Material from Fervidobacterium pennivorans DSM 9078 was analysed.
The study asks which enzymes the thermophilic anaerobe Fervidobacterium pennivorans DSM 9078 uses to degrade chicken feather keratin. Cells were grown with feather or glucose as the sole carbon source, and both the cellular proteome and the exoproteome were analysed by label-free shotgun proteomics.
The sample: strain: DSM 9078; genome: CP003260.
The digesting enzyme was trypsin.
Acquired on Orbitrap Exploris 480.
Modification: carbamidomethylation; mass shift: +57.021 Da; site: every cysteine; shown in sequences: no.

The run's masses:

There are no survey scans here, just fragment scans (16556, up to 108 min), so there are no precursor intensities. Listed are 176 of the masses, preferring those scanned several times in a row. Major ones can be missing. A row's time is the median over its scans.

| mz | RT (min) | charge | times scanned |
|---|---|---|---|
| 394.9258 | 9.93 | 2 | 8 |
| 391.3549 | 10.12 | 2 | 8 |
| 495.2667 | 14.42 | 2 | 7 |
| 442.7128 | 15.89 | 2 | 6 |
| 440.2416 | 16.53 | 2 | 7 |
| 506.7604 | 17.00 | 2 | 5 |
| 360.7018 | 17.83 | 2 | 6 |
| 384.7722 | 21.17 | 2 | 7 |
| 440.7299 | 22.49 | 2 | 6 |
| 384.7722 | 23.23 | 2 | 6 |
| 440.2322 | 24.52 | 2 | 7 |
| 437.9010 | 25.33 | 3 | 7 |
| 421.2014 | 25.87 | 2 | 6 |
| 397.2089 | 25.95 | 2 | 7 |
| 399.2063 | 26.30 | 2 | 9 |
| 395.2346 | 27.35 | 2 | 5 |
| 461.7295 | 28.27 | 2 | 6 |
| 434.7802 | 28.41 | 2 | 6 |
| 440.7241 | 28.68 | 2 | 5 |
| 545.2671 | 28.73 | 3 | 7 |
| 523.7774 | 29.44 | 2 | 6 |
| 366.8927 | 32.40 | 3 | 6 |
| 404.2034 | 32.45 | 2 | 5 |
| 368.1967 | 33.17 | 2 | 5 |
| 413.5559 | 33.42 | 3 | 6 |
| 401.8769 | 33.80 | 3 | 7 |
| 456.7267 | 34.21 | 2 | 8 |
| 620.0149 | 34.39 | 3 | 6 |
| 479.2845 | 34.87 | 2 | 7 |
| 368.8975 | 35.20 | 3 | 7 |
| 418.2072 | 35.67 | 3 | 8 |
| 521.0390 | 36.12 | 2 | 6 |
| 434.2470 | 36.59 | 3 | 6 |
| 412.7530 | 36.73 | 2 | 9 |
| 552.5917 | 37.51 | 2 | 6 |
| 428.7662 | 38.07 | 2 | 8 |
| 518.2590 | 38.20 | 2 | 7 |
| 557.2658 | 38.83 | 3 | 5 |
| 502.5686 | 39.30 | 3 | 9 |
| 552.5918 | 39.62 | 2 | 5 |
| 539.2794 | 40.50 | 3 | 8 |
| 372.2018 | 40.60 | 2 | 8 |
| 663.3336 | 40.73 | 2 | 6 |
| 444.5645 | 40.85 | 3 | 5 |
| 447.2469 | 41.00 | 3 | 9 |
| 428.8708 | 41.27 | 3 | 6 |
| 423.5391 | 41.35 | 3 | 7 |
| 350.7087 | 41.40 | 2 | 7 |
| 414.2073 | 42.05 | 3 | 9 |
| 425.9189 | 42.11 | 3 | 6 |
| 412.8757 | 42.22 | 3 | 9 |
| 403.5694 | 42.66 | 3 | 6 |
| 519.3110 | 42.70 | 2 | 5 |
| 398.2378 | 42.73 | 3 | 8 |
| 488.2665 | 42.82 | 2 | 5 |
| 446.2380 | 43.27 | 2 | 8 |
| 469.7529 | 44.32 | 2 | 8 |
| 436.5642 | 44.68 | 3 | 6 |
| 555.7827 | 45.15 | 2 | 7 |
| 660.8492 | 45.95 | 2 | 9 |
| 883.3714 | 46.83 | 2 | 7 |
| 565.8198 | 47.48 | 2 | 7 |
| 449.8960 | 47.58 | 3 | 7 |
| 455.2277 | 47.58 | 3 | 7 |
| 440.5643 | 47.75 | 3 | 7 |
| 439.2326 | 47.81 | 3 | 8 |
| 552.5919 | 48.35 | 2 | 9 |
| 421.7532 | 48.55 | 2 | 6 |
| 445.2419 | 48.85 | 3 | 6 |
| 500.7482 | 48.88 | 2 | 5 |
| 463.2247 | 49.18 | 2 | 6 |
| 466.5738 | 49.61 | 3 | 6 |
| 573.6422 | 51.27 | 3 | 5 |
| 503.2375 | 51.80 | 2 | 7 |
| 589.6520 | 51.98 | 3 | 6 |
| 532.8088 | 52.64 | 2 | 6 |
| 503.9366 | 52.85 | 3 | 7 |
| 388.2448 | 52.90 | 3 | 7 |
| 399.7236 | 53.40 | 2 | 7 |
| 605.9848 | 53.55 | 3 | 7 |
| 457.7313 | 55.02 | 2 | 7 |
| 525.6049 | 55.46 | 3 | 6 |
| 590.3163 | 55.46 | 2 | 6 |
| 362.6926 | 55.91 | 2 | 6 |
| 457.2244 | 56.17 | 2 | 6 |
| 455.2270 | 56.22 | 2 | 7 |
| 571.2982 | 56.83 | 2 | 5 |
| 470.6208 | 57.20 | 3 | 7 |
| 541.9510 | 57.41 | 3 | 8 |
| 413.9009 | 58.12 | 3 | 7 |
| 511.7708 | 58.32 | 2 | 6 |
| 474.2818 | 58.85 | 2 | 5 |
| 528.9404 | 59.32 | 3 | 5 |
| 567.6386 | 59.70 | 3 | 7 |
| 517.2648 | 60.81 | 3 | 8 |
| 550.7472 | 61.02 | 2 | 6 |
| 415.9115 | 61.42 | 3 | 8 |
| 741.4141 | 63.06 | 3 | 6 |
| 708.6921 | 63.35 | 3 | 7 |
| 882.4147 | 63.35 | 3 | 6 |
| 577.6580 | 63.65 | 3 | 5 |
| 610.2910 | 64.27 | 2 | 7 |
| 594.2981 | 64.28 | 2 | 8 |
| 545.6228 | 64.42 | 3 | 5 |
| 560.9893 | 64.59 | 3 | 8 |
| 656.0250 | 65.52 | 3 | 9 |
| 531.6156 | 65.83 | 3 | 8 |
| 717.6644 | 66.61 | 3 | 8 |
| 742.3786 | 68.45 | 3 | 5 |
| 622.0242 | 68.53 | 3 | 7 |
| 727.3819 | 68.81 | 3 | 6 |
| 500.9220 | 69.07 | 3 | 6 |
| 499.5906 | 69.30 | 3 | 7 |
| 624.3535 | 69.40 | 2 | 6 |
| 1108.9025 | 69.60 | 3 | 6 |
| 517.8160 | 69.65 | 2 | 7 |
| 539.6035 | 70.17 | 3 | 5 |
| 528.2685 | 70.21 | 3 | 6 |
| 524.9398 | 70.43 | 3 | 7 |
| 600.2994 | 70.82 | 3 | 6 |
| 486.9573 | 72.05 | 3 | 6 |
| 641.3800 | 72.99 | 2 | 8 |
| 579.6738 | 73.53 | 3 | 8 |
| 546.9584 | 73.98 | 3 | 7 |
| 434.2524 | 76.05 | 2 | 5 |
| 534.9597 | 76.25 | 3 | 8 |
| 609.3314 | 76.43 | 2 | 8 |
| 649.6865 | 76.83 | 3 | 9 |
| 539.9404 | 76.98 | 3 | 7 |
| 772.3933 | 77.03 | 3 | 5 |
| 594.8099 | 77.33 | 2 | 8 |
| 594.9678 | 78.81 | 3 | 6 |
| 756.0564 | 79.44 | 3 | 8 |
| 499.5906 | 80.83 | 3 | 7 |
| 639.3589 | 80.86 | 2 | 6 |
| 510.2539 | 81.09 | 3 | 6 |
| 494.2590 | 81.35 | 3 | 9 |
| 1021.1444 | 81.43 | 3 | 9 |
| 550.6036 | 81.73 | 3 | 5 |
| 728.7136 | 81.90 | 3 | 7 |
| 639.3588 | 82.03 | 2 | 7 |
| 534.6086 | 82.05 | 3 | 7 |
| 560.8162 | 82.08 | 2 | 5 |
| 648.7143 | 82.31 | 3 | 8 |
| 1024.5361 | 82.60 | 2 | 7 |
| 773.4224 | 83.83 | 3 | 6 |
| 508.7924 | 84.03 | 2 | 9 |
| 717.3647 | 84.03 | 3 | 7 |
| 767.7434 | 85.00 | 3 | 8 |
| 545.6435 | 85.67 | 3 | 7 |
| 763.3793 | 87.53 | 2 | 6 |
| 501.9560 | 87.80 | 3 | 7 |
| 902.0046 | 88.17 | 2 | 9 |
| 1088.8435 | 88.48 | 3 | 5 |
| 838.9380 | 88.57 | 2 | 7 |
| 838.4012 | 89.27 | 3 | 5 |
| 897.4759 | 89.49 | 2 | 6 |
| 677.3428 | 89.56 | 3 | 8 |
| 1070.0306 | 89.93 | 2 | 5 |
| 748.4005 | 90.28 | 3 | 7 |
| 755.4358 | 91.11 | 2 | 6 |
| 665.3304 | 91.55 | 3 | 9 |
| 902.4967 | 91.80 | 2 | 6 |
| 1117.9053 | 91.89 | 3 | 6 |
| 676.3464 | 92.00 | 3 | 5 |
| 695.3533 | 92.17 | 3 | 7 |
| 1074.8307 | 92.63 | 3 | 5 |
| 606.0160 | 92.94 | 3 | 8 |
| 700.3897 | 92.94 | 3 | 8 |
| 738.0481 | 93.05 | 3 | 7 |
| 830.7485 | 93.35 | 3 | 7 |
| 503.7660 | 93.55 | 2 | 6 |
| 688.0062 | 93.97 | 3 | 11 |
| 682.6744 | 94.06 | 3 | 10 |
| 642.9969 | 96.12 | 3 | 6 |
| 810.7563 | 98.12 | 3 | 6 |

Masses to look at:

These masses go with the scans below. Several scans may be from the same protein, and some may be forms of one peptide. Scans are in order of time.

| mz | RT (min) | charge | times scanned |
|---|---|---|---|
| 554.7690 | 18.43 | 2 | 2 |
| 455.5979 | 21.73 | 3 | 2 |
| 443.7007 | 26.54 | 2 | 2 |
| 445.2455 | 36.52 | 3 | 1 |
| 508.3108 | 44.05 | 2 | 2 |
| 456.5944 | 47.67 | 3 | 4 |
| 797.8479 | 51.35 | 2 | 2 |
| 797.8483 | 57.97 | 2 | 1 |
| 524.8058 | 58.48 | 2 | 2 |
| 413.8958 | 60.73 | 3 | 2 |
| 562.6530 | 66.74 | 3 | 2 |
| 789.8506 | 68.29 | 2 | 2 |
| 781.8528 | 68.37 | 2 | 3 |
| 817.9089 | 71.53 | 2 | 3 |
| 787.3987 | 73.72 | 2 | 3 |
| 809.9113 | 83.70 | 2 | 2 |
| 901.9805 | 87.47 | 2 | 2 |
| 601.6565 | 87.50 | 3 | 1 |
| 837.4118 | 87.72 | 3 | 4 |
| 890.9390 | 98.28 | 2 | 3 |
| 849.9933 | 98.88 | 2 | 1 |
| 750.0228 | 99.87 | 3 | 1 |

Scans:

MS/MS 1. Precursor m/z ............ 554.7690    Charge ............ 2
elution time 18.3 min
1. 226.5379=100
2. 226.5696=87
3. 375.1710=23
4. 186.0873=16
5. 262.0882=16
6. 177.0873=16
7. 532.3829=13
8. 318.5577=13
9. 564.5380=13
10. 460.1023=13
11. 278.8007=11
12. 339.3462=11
Interpreted peaks: y2 = 177.0873 | b2 = 262.0882 | b3 = 375.1710
Top candidate: M[+15.9949]NLKESVNAS [45%] / something unlisted [55%]
From: ABC-type sugar transport system, periplasmic component (Ferpe_1216, H9UCR1), if the peptide is right

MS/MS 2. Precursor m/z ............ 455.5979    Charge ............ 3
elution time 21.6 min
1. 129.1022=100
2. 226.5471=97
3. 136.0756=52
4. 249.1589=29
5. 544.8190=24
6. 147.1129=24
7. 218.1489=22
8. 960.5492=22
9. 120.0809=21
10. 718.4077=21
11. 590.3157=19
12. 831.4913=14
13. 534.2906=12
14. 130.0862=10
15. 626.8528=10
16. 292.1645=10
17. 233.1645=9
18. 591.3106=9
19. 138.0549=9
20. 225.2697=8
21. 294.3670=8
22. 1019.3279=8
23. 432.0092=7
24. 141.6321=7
Interpreted peaks: y1 = 147.1129 | y2 = 218.1489 | y6 = 590.3157 | y7 = 718.4077 | y8 = 831.4913 | y10++ = 544.8190 | b4 = 534.2906 | y1-H2O = 129.1022 | y1-NH3 = 130.0862 | a2 = 249.1589 | int YK = 292.1645 | Imm-Y = 136.0756
Top candidate: LYKEIKDSGIAK [99%]
From: ABC-type sugar transport system, periplasmic component (Ferpe_1216, H9UCR1)

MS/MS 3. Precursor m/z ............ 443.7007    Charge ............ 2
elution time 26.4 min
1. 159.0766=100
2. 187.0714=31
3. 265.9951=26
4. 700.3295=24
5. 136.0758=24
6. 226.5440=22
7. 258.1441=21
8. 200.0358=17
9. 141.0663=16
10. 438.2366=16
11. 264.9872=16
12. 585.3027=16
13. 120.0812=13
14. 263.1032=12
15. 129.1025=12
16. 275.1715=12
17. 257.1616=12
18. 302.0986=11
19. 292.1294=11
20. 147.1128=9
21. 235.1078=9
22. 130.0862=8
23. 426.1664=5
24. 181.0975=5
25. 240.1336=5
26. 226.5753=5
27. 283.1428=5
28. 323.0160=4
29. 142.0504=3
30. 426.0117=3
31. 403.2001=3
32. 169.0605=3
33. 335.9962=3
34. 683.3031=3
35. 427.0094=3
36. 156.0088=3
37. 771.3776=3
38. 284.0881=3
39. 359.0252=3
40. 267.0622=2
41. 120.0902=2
Interpreted peaks: y1 = 147.1128 | y2 = 275.1715 | y3 = 438.2366 | y4 = 585.3027 | y5 = 700.3295 | b2 = 187.0714 | b3 = 302.0986 | y1-H2O = 129.1025 | y1-NH3 = 130.0862 | y2-H2O = 257.1616 | y2-NH3 = 258.1441 | y5-NH3 = 683.3031 | b2-H2O = 169.0605 | b3-H2O = 284.0881 | a2 = 159.0766 | int DF-CO = 235.1078 | int DF = 263.1032 | int YQ = 292.1294 | int DFY = 426.1664 | Imm-F = 120.0812 | Imm-Y = 136.0758
Top candidate: DADFYQK [99%]
From: ABC-type sugar transport system, periplasmic component (Ferpe_1216, H9UCR1)

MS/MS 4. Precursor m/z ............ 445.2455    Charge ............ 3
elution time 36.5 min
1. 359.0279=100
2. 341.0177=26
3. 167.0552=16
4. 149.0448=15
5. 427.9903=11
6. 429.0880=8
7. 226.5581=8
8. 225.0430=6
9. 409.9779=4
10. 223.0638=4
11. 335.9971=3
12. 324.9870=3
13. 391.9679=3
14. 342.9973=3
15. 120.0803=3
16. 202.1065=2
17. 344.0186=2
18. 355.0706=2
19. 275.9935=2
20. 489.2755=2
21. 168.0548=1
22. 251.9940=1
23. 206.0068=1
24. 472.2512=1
Interpreted peaks: y4 = 489.2755 | y4-NH3 = 472.2512 | Imm-F = 120.0803
Top candidate: KAEQQFLNSIR [60%] / something unlisted [40%]
From: ABC-type sugar transport system, periplasmic component (Ferpe_1216, H9UCR1), if the peptide is right

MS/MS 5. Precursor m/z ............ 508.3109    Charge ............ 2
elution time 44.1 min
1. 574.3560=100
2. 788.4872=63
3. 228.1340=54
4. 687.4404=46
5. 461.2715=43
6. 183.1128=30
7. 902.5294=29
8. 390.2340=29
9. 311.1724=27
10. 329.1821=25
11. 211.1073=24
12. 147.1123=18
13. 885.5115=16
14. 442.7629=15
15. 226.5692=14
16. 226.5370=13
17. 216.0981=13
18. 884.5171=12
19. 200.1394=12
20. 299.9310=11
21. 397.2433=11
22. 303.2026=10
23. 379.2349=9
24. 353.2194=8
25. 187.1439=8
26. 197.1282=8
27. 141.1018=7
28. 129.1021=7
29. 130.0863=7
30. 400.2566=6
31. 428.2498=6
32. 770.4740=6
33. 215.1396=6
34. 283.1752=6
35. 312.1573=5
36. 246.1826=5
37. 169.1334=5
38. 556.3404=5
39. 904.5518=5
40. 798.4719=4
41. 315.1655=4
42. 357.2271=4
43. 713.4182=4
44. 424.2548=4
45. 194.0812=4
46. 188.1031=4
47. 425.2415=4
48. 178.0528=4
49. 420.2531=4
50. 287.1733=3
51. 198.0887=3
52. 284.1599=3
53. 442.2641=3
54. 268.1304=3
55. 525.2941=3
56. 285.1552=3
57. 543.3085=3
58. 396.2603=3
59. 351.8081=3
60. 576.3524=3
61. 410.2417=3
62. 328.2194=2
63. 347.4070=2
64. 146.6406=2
Interpreted peaks: y1 = 147.1123 | y2 = 246.1826 | y3 = 303.2026 | y4 = 390.2340 | y5 = 461.2715 | y6 = 574.3560 | y7 = 687.4404 | y8 = 788.4872 | y9 = 902.5294 | b2 = 228.1340 | b3 = 329.1821 | b4 = 442.2641 | b7 = 713.4182 | y1-H2O = 129.1021 | y1-NH3 = 130.0863 | y6-H2O = 556.3404 | y8-H2O = 770.4740 | y9-H2O = 884.5171 | y9-NH3 = 885.5115 | y9-H2O++ = 442.7629 | b2-NH3 = 211.1073 | b3-H2O = 311.1724 | b3-NH3 = 312.1573 | b4-H2O = 424.2548 | b4-NH3 = 425.2415 | a2 = 200.1394 | int TI-CO = 187.1439 | int NT-CO = 188.1031 | int TI-H2O = 197.1282 | int NT-H2O = 198.0887 | int TI = 215.1396 | int NT = 216.0981 | int ASGV = 315.1655
Top candidate: LNTILASGVK [99%]
From: ABC-type sugar transport system, periplasmic component (Ferpe_1216, H9UCR1)

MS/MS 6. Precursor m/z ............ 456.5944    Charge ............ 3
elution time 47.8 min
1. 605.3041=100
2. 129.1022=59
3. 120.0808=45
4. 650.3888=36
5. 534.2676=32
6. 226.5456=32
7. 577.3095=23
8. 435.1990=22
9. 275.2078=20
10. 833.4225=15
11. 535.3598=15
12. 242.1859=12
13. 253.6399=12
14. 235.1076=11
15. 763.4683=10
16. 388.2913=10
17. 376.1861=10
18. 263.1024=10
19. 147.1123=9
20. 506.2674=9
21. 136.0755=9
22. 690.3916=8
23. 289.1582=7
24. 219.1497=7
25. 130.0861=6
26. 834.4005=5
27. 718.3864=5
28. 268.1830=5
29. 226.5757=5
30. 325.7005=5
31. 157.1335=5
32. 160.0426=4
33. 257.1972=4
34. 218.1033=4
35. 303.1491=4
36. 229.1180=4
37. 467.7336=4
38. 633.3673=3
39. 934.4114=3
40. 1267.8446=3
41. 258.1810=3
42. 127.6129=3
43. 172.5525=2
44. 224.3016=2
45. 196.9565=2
Interpreted peaks: y1 = 147.1123 | y2 = 275.2078 | y3 = 388.2913 | y4 = 535.3598 | y4++ = 268.1830 | y5 = 650.3888 | y5++ = 325.7005 | y6 = 763.4683 | b3 = 435.1990 | b3++ = 218.1033 | b4 = 534.2676 | b5 = 605.3041 | b6 = 718.3864 | b7 = 833.4225 | y1-H2O = 129.1022 | y1-NH3 = 130.0861 | y2-H2O = 257.1972 | y2-NH3 = 258.1810 | y5-NH3 = 633.3673 | b2-NH3 = 303.1491 | a5 = 577.3095 | a6 = 690.3916 | int ID = 229.1180 | int DF-CO = 235.1076 | int LK = 242.1859 | int DF = 263.1024 | int IDF = 376.1861 | Imm-F = 120.0808 | Imm-Y = 136.0755
Top candidate: YRDVAIDFLKK [99%]
From: ABC-type sugar transport system, periplasmic component (Ferpe_1216, H9UCR1)

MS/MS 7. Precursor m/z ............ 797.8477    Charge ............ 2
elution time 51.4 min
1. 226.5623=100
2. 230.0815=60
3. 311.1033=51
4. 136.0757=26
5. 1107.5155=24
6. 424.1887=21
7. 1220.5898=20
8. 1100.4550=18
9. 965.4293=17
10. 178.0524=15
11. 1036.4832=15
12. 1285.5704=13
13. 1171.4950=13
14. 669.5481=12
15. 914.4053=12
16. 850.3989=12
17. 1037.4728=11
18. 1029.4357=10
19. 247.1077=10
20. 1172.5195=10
Interpreted peaks: y8 = 914.4053 | y9 = 1029.4357 | y10 = 1100.4550 | y11 = 1171.4950 | b2 = 311.1033 | b3 = 424.1887 | y8-CH4SO = 850.3989 | y9-CH4SO = 965.4293 | y12-CH4SO = 1220.5898 | b2-CH4SO = 247.1077 | Imm-Y = 136.0757
Top candidate: YM[+15.9949]IAADSYDGGLM[+15.9949]R [90%]
From: ABC-type sugar transport system, periplasmic component (Ferpe_1216, H9UCR1)

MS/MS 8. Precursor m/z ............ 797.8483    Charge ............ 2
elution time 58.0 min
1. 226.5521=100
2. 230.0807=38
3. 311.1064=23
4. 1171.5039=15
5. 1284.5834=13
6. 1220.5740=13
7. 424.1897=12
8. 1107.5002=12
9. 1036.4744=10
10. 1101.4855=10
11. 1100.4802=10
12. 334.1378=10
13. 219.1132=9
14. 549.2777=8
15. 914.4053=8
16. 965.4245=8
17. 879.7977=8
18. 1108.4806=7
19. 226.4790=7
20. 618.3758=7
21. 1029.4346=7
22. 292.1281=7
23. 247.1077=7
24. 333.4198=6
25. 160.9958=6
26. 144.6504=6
Same precursor as scan 7, but 7 min later. Shared peaks include that scan's b2, b3, y8, y9 and y11.
Interpreted peaks: y5 = 549.2777 | y8 = 914.4053 | y9 = 1029.4346 | y10 = 1100.4802 | y11 = 1171.5039 | y12 = 1284.5834 | b2 = 311.1064 | b3 = 424.1897 | y10-CH4SO = 1036.4744 | y11-CH4SO = 1107.5002 | b2-CH4SO = 247.1077 | y10 M+1 = 1101.4855
Top candidate: YM[+15.9949]IAADSYDGGLM[+15.9949]R [90%]
From: ABC-type sugar transport system, periplasmic component (Ferpe_1216, H9UCR1)

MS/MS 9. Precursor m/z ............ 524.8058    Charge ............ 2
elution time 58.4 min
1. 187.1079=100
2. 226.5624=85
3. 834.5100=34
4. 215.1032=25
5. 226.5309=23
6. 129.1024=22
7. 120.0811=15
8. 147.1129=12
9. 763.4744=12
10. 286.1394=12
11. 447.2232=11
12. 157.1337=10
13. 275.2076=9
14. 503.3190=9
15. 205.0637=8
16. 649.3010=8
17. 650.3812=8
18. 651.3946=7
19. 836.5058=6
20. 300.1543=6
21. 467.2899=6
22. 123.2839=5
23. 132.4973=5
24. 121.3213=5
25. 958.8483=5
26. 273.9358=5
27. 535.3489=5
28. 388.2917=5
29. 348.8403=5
Against scan 6, the neutral mass is about 319.16 Da lighter. The peaks in common include that scan's y1, y2, y3, y5 and y6. Shifted by that mass: that scan's b4 to 215.1032 (b2 here), b5 to 286.1394 (b3 here).
Interpreted peaks: y1 = 147.1129 | y2 = 275.2076 | y3 = 388.2917 | y5 = 650.3812 | y6 = 763.4744 | y7 = 834.5100 | y8++ = 467.2899 | b2 = 215.1032 | b3 = 286.1394 | y1-H2O = 129.1024 | a2 = 187.1079 | int AID = 300.1543 | int AIDF = 447.2232 | Imm-F = 120.0811
Top candidate: DVAIDFLKK [98%]
From: ABC-type sugar transport system, periplasmic component (Ferpe_1216, H9UCR1)

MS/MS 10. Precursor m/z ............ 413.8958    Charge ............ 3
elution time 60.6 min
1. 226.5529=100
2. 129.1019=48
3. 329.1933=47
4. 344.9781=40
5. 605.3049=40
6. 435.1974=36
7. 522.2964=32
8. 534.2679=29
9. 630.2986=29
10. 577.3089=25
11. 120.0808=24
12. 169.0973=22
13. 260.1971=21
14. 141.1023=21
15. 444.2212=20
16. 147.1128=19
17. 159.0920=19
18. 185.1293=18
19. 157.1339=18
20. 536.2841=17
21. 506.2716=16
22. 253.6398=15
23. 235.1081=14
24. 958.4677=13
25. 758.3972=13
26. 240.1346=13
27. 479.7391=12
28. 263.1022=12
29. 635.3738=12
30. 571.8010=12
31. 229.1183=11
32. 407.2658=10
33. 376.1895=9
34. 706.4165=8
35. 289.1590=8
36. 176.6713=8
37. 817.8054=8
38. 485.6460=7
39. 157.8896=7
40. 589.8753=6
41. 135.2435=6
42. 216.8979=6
Against scan 6, the neutral mass is about 128.10 Da lighter. Recurring here: that scan's b3, b4, b5 and y1. Moved by the same mass: that scan's y3 to 260.1971 (y2 here), y4 to 407.2658 (y3 here), y5 to 522.2964 (y4 here), y6 to 635.3738 (y5 here).
Interpreted peaks: y1 = 147.1128 | y2 = 260.1971 | y3 = 407.2658 | y4 = 522.2964 | y5 = 635.3738 | y6 = 706.4165 | b3 = 435.1974 | b4 = 534.2679 | b5 = 605.3049 | y1-H2O = 129.1019 | a4 = 506.2716 | a5 = 577.3089 | int IDF = 376.1895 | Imm-F = 120.0808
Top candidate: YRDVAIDFLK [99%]
From: ABC-type sugar transport system, periplasmic component (Ferpe_1216, H9UCR1)

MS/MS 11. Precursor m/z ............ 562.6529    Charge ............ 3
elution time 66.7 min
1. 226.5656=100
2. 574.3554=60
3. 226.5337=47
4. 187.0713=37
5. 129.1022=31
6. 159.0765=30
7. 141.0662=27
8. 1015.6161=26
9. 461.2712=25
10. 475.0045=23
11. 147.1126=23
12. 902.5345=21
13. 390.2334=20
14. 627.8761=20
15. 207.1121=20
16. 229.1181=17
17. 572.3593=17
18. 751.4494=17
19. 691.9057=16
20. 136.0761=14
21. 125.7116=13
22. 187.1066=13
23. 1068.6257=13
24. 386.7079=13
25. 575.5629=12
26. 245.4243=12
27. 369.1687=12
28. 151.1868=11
Relative to scan 5, this peptide measures about 670.33 Da heavier. The peaks in common include that scan's y1, y4, y5, y6 and y9.
Interpreted peaks: y1 = 147.1126 | y4 = 390.2334 | y5 = 461.2712 | y6 = 574.3554 | y9 = 902.5345 | y10 = 1015.6161 | y11++ = 572.3593 | b2 = 187.0713 | y1-H2O = 129.1022 | y4-NH3++ = 187.1066 | y12-NH3++ = 627.8761 | y13-H2O++ = 691.9057 | a2 = 159.0765 | int VE = 229.1181
Top candidate: ADVEQKLNTILASGVK [99%]
From: ABC-type sugar transport system, periplasmic component (Ferpe_1216, H9UCR1)

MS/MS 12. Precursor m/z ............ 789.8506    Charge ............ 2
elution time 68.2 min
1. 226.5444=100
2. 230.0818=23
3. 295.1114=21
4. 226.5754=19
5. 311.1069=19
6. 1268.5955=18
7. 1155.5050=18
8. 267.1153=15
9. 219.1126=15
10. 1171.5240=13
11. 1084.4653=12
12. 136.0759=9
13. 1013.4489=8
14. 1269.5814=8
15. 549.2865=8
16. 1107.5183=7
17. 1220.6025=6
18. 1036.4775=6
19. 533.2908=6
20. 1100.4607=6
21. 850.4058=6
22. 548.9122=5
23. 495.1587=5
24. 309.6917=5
Compared with scan 7, this peptide measures about 15.99 Da lighter. Shared peaks include scan 7's b2. Shifted by that mass: that scan's y9 to 1013.4489, y10 to 1084.4653, y11 to 1155.5050.
Interpreted peaks: y5 = 533.2908 | y9 = 1013.4489 | y10 = 1084.4653 | y11 = 1155.5050 | y12 = 1268.5955 | b2 = 311.1069 | Imm-Y = 136.0759
Top candidate: YM[+15.9949]IAADSYDGGLMR [90%]
From: ABC-type sugar transport system, periplasmic component (Ferpe_1216, H9UCR1)

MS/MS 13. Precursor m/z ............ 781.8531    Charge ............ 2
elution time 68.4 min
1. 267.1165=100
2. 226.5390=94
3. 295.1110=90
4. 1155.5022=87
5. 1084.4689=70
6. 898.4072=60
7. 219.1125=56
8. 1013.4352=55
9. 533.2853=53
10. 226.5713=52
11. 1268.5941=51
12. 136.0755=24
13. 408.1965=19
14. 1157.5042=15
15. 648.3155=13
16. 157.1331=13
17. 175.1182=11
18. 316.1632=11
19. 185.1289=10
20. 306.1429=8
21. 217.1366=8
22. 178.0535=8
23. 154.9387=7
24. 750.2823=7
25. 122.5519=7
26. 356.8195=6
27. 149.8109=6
Relative to scan 12, this peptide measures about 15.99 Da lighter. Recurring here: scan 12's y5, y9, y10, y11 and y12. Shifted by that mass: that scan's b2 to 295.1110.
Interpreted peaks: y1 = 175.1182 | y5 = 533.2853 | y6 = 648.3155 | y8 = 898.4072 | y9 = 1013.4352 | y10 = 1084.4689 | y11 = 1155.5022 | y12 = 1268.5941 | b2 = 295.1110 | b3 = 408.1965 | a2 = 267.1165 | int IA-CO = 157.1331 | int IA = 185.1289 | Imm-Y = 136.0755
Top candidate: YMIAADSYDGGLMR [99%]
From: ABC-type sugar transport system, periplasmic component (Ferpe_1216, H9UCR1)

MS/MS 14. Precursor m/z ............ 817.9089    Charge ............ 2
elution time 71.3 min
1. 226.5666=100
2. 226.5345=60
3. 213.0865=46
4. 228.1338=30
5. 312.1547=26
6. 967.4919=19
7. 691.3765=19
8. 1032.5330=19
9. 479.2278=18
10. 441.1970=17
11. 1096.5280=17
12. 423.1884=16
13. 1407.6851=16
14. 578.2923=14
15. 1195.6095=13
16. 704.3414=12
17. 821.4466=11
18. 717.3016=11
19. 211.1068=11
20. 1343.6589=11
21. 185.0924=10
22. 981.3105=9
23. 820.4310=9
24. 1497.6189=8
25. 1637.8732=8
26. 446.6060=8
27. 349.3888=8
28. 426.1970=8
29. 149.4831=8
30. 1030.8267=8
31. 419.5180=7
Interpreted peaks: y4 = 479.2278 | y5 = 578.2923 | y6 = 691.3765 | y7 = 820.4310 | y8 = 967.4919 | y9 = 1096.5280 | y10 = 1195.6095 | y12 = 1407.6851 | y12++ = 704.3414 | b2 = 228.1338 | y9-CH4SO = 1032.5330 | b2-NH3 = 211.1068 | b4-NH3 = 423.1884 | int PDV = 312.1547 | int NPDV = 426.1970 | int PDVE = 441.1970
Top candidate: INPDVEFEIVNM[+15.9949]AK [99%]
From: ABC-type sugar transport system, periplasmic component (Ferpe_1216, H9UCR1)

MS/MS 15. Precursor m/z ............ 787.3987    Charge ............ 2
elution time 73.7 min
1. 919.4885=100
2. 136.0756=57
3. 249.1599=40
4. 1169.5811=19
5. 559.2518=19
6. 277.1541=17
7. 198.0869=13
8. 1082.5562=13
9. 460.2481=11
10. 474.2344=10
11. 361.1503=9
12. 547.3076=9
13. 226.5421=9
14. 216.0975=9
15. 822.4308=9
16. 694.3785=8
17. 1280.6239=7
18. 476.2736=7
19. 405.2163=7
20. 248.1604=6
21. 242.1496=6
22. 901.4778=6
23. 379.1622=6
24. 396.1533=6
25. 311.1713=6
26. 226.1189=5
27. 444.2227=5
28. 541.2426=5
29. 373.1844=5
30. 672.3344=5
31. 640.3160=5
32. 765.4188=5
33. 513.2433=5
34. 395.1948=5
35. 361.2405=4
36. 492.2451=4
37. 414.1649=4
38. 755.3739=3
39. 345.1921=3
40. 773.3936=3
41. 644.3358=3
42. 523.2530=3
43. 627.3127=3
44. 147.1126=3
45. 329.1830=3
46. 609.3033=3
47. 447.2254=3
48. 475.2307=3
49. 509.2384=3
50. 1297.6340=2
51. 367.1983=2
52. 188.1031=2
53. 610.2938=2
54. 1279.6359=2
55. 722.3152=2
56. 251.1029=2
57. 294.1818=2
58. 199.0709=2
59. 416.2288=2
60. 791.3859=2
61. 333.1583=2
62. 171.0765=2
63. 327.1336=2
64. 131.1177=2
Interpreted peaks: y1 = 147.1126 | y2 = 248.1604 | y3 = 361.2405 | y4 = 476.2736 | y5 = 547.3076 | y6 = 694.3785 | y7 = 765.4188 | y8 = 822.4308 | y9 = 919.4885 | y9++ = 460.2481 | y10 = 1082.5562 | y11 = 1169.5811 | y12 = 1297.6340 | b2 = 277.1541 | b3 = 405.2163 | b4 = 492.2451 | y9-H2O = 901.4778 | y12-H2O = 1279.6359 | y12-NH3 = 1280.6239 | y12-H2O++ = 640.3160 | b4-H2O = 474.2344 | a2 = 249.1599 | int QS-CO = 188.1031 | int QS-H2O = 198.0869 | int QS = 216.0975 | int PGA = 226.1189 | int LQ = 242.1496 | int SY = 251.1029 | int LQS-H2O = 311.1713 | int LQS = 329.1830 | int QSY-H2O = 361.1503 | int PGAF = 373.1844 | int QSY = 379.1622 | int PGAFA = 444.2227 | int FADL = 447.2254 | int PGAFAD = 559.2518 | Imm-Y = 136.0756
Top candidate: YLQSYPGAFADLTK [99%]
From: ABC-type sugar transport system, periplasmic component (Ferpe_1216, H9UCR1)

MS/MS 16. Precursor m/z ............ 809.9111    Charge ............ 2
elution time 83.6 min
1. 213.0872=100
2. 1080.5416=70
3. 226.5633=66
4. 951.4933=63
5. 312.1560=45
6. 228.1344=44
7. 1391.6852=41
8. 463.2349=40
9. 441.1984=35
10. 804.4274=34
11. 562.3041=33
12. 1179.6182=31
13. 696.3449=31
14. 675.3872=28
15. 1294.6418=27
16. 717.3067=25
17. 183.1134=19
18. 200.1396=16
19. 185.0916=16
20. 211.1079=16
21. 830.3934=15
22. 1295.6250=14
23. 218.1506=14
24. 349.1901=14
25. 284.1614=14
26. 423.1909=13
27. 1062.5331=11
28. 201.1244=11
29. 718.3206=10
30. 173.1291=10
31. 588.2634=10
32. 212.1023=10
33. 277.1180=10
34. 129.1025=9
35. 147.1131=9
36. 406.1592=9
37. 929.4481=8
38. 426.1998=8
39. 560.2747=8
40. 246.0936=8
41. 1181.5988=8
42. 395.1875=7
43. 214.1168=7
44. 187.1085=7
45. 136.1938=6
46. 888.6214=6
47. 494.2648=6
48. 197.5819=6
Against scan 14, the neutral mass is about 16.00 Da lighter. Shared peaks include that scan's b2. Moved by the same mass: that scan's y4 to 463.2349, y5 to 562.3041, y6 to 675.3872, y7 to 804.4274, y8 to 951.4933.
Interpreted peaks: y1 = 147.1131 | y2 = 218.1506 | y3 = 349.1901 | y4 = 463.2349 | y5 = 562.3041 | y6 = 675.3872 | y7 = 804.4274 | y8 = 951.4933 | y9 = 1080.5416 | y10 = 1179.6182 | y11 = 1294.6418 | y12 = 1391.6852 | y12++ = 696.3449 | b2 = 228.1344 | y1-H2O = 129.1025 | y2-NH3 = 201.1244 | y9-H2O = 1062.5331 | b2-NH3 = 211.1079 | b4-NH3 = 423.1909 | a2 = 200.1396 | int PD-CO = 185.0916 | int NP = 212.1023 | int PD = 213.0872 | int VN = 214.1168 | int NM = 246.0936 | int EF = 277.1180 | int PDV = 312.1560 | int EFE = 406.1592 | int NPDV = 426.1998 | int PDVE = 441.1984 | int PDVEF = 588.2634 | int PDVEFE = 717.3067
Top candidate: INPDVEFEIVNMAK [99%]
From: ABC-type sugar transport system, periplasmic component (Ferpe_1216, H9UCR1)

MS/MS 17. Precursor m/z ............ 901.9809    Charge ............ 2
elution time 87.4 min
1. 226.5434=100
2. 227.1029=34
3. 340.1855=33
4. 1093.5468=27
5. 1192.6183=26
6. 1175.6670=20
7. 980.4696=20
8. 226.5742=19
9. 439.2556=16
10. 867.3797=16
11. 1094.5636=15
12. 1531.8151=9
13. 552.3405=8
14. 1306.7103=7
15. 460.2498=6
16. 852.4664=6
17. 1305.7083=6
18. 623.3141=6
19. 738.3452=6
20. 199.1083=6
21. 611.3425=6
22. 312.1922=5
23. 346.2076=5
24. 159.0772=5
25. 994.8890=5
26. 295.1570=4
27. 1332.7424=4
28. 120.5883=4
Interpreted peaks: y3 = 346.2076 | y4 = 460.2498 | y5 = 623.3141 | y6 = 738.3452 | y7 = 867.3797 | y8 = 980.4696 | y9 = 1093.5468 | y10 = 1192.6183 | y11 = 1305.7083 | y13 = 1531.8151 | b2 = 159.0772 | b6 = 611.3425 | int LPE = 340.1855 | int PEIV = 439.2556 | int PEIVL = 552.3405 | y11 M+1 = 1306.7103
Top candidate: TGLPEIVLIEDYNAQK [99%]
From: ABC-type sugar transport system, periplasmic component (Ferpe_1216, H9UCR1)

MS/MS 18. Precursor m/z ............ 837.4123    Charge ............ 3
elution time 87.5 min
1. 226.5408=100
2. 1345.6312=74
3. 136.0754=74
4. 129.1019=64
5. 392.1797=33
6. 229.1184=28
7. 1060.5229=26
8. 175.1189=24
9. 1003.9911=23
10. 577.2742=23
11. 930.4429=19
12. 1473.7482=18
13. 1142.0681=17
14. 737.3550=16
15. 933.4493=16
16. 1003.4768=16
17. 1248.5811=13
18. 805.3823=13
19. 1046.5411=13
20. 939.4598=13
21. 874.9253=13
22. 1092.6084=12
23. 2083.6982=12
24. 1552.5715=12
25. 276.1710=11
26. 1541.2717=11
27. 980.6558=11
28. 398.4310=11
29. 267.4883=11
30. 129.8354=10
Interpreted peaks: y1 = 175.1189 | y4 = 577.2742 | y7 = 933.4493 | y8 = 1046.5411 | y10 = 1248.5811 | y11 = 1345.6312 | y12 = 1473.7482 | y15++ = 874.9253 | y17++ = 1003.4768 | b2 = 229.1184 | b3 = 392.1797 | y16-NH3++ = 930.4429 | int FK = 276.1710 | Imm-Y = 136.0754
Top candidate: IDYIEQAGFKPSDLENITWDR [99%]
From: ABC-type sugar transport system, periplasmic component (Ferpe_1216, H9UCR1)

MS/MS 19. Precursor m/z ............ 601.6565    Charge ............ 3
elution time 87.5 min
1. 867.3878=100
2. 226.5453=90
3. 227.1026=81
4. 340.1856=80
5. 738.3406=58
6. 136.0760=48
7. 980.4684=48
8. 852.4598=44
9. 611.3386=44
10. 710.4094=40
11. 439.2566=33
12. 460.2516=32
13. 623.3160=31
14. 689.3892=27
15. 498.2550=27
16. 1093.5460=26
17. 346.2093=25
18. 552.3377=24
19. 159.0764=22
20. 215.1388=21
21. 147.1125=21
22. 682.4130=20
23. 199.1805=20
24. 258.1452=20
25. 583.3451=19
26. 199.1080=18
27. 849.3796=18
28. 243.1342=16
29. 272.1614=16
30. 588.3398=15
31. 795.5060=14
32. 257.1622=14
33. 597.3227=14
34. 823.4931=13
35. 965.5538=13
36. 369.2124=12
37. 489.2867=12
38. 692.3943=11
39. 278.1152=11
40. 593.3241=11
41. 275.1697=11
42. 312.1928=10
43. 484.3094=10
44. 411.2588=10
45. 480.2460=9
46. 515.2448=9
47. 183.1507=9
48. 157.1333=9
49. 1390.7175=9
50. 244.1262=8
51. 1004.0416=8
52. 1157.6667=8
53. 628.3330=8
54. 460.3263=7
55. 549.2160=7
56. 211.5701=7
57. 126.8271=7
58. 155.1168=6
The same neutral mass as scan 17, in a different charge state and at about the same time. The peaks in common include scan 17's b6, y3, y4, y5, y6, y7, y8 and y9.
Interpreted peaks: y1 = 147.1125 | y2 = 275.1697 | y3 = 346.2093 | y4 = 460.2516 | y5 = 623.3160 | y6 = 738.3406 | y7 = 867.3878 | y8 = 980.4684 | y9 = 1093.5460 | b2 = 159.0764 | b3 = 272.1614 | b4 = 369.2124 | b5 = 498.2550 | b6 = 611.3386 | b7 = 710.4094 | b8 = 823.4931 | y2-H2O = 257.1622 | y2-NH3 = 258.1452 | y7-H2O = 849.3796 | b5-H2O = 480.2460 | b6-H2O = 593.3241 | b7-H2O = 692.3943 | a6 = 583.3451 | a7 = 682.4130 | int PE-CO = 199.1080 | int EI-CO = 215.1388 | int PE = 227.1026 | int EI = 243.1342 | int YN = 278.1152 | int LPE = 340.1856 | int PEIV = 439.2566 | int PEIVL = 552.3377 | Imm-Y = 136.0760
Top candidate: TGLPEIVLIEDYNAQK [99%]
From: ABC-type sugar transport system, periplasmic component (Ferpe_1216, H9UCR1)

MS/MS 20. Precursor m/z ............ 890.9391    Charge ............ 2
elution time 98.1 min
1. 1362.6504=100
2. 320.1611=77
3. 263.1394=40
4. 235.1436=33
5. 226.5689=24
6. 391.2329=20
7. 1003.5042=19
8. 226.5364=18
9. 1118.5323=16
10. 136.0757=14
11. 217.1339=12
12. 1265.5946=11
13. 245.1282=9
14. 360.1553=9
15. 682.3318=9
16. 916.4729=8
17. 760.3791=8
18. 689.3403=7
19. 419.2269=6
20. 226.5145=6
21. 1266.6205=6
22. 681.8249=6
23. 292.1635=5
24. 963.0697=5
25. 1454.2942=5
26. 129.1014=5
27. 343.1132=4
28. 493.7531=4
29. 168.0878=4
Interpreted peaks: y5 = 689.3403 | y6 = 760.3791 | y8 = 916.4729 | y9 = 1003.5042 | y10 = 1118.5323 | y11 = 1265.5946 | y12 = 1362.6504 | y12++ = 681.8249 | b2 = 263.1394 | b3 = 320.1611 | b4 = 419.2269 | b2-H2O = 245.1282 | a2 = 235.1436 | a3 = 292.1635 | a4 = 391.2329 | int PFD = 360.1553 | Imm-Y = 136.0757 | y12++ M+1 = 682.3318
Top candidate: VYGVPFDSGVAGFFYR [99%]
From: ABC-type sugar transport system, periplasmic component (Ferpe_1216, H9UCR1)

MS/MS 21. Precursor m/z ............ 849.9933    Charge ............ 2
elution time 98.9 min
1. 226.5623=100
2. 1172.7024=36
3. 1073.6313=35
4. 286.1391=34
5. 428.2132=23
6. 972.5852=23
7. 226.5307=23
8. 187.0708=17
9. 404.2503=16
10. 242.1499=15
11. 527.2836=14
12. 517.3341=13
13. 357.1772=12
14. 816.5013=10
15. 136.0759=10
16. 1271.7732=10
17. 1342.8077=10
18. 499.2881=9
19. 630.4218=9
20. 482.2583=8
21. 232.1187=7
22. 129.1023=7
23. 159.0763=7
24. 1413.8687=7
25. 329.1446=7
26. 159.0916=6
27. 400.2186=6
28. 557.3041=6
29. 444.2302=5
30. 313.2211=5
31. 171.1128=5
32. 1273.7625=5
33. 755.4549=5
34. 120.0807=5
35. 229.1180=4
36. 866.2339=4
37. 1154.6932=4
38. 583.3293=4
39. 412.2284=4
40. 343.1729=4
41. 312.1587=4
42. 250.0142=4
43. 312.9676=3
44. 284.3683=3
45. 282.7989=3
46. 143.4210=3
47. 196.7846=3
Interpreted peaks: y4 = 404.2503 | y5 = 517.3341 | y6 = 630.4218 | y7 = 816.5013 | y9 = 972.5852 | y10 = 1073.6313 | y11 = 1172.7024 | y12 = 1271.7732 | y13 = 1342.8077 | b2 = 187.0708 | b3 = 286.1391 | b4 = 357.1772 | b5 = 428.2132 | b6 = 527.2836 | y1-H2O = 129.1023 | y11-H2O = 1154.6932 | a2 = 159.0763 | a5 = 400.2186 | a6 = 499.2881 | int VA = 171.1128 | int EV = 229.1180 | int VAA = 242.1499 | Imm-W = 159.0916
Top candidate: GEVAAVVTGVWIIGSIK [99%]
From: ABC-type sugar transport system, periplasmic component (Ferpe_1216, H9UCR1)

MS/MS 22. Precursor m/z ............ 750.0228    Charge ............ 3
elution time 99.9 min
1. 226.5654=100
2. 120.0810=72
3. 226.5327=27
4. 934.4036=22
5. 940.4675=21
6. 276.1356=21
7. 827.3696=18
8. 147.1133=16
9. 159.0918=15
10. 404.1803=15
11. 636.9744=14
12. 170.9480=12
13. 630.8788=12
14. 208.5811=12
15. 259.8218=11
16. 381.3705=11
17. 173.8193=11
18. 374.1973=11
Interpreted peaks: y1 = 147.1133 | y6 = 827.3696 | y7 = 940.4675 | b8 = 934.4036 | Imm-F = 120.0810 | Imm-W = 159.0918
Top candidate: DPFFGNQQVFQLFSEWMK [60%] / something unlisted [40%]
From: ABC-type sugar transport system, periplasmic component (Ferpe_1216, H9UCR1), if the peptide is right

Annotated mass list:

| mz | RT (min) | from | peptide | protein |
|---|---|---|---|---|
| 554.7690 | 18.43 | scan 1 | M[+15.9949]NLKESVNAS (only a guess) | ABC-type sugar transport system, periplasmic component (H9UCR1), if the peptide is right |
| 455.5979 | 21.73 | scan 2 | LYKEIKDSGIAK | ABC-type sugar transport system, periplasmic component (H9UCR1) |
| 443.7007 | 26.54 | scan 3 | DADFYQK | ABC-type sugar transport system, periplasmic component (H9UCR1) |
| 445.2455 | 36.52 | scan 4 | KAEQQFLNSIR (uncertain) | ABC-type sugar transport system, periplasmic component (H9UCR1), if the peptide is right |
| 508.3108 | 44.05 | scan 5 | LNTILASGVK | ABC-type sugar transport system, periplasmic component (H9UCR1) |
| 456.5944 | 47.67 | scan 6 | YRDVAIDFLKK | ABC-type sugar transport system, periplasmic component (H9UCR1) |
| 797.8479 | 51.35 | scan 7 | YM[+15.9949]IAADSYDGGLM[+15.9949]R | ABC-type sugar transport system, periplasmic component (H9UCR1) |
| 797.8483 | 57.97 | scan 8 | YM[+15.9949]IAADSYDGGLM[+15.9949]R | ABC-type sugar transport system, periplasmic component (H9UCR1) |
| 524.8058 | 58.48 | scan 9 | DVAIDFLKK | ABC-type sugar transport system, periplasmic component (H9UCR1) |
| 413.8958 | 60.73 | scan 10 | YRDVAIDFLK | ABC-type sugar transport system, periplasmic component (H9UCR1) |
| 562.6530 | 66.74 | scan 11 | ADVEQKLNTILASGVK | ABC-type sugar transport system, periplasmic component (H9UCR1) |
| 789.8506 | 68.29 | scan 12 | YM[+15.9949]IAADSYDGGLMR | ABC-type sugar transport system, periplasmic component (H9UCR1) |
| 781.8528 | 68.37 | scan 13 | YMIAADSYDGGLMR | ABC-type sugar transport system, periplasmic component (H9UCR1) |
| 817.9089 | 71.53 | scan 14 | INPDVEFEIVNM[+15.9949]AK | ABC-type sugar transport system, periplasmic component (H9UCR1) |
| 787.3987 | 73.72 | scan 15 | YLQSYPGAFADLTK | ABC-type sugar transport system, periplasmic component (H9UCR1) |
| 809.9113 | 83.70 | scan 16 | INPDVEFEIVNMAK | ABC-type sugar transport system, periplasmic component (H9UCR1) |
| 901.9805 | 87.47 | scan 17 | TGLPEIVLIEDYNAQK | ABC-type sugar transport system, periplasmic component (H9UCR1) |
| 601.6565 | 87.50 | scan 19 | TGLPEIVLIEDYNAQK | ABC-type sugar transport system, periplasmic component (H9UCR1) |
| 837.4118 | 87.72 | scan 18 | IDYIEQAGFKPSDLENITWDR | ABC-type sugar transport system, periplasmic component (H9UCR1) |
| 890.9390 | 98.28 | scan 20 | VYGVPFDSGVAGFFYR | ABC-type sugar transport system, periplasmic component (H9UCR1) |
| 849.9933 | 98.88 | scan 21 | GEVAAVVTGVWIIGSIK | ABC-type sugar transport system, periplasmic component (H9UCR1) |
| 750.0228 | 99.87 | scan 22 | DPFFGNQQVFQLFSEWMK (uncertain) | ABC-type sugar transport system, periplasmic component (H9UCR1), if the peptide is right |

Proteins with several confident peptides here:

- Scans 2, 3, 5, 6, 7, 8, 9, 10, 11, 12, 13, 14, 15, 16, 17, 18, 19, 20 and 21: 14 peptides of ABC-type sugar transport system, periplasmic component (Ferpe_1216, H9UCR1). These scans cover residues 51-110, 131-167, 182-195, 226-237, 252-268, 309-319 and 324-330 of its 419 residues. Scans 1, 4 and 22 may belong here too.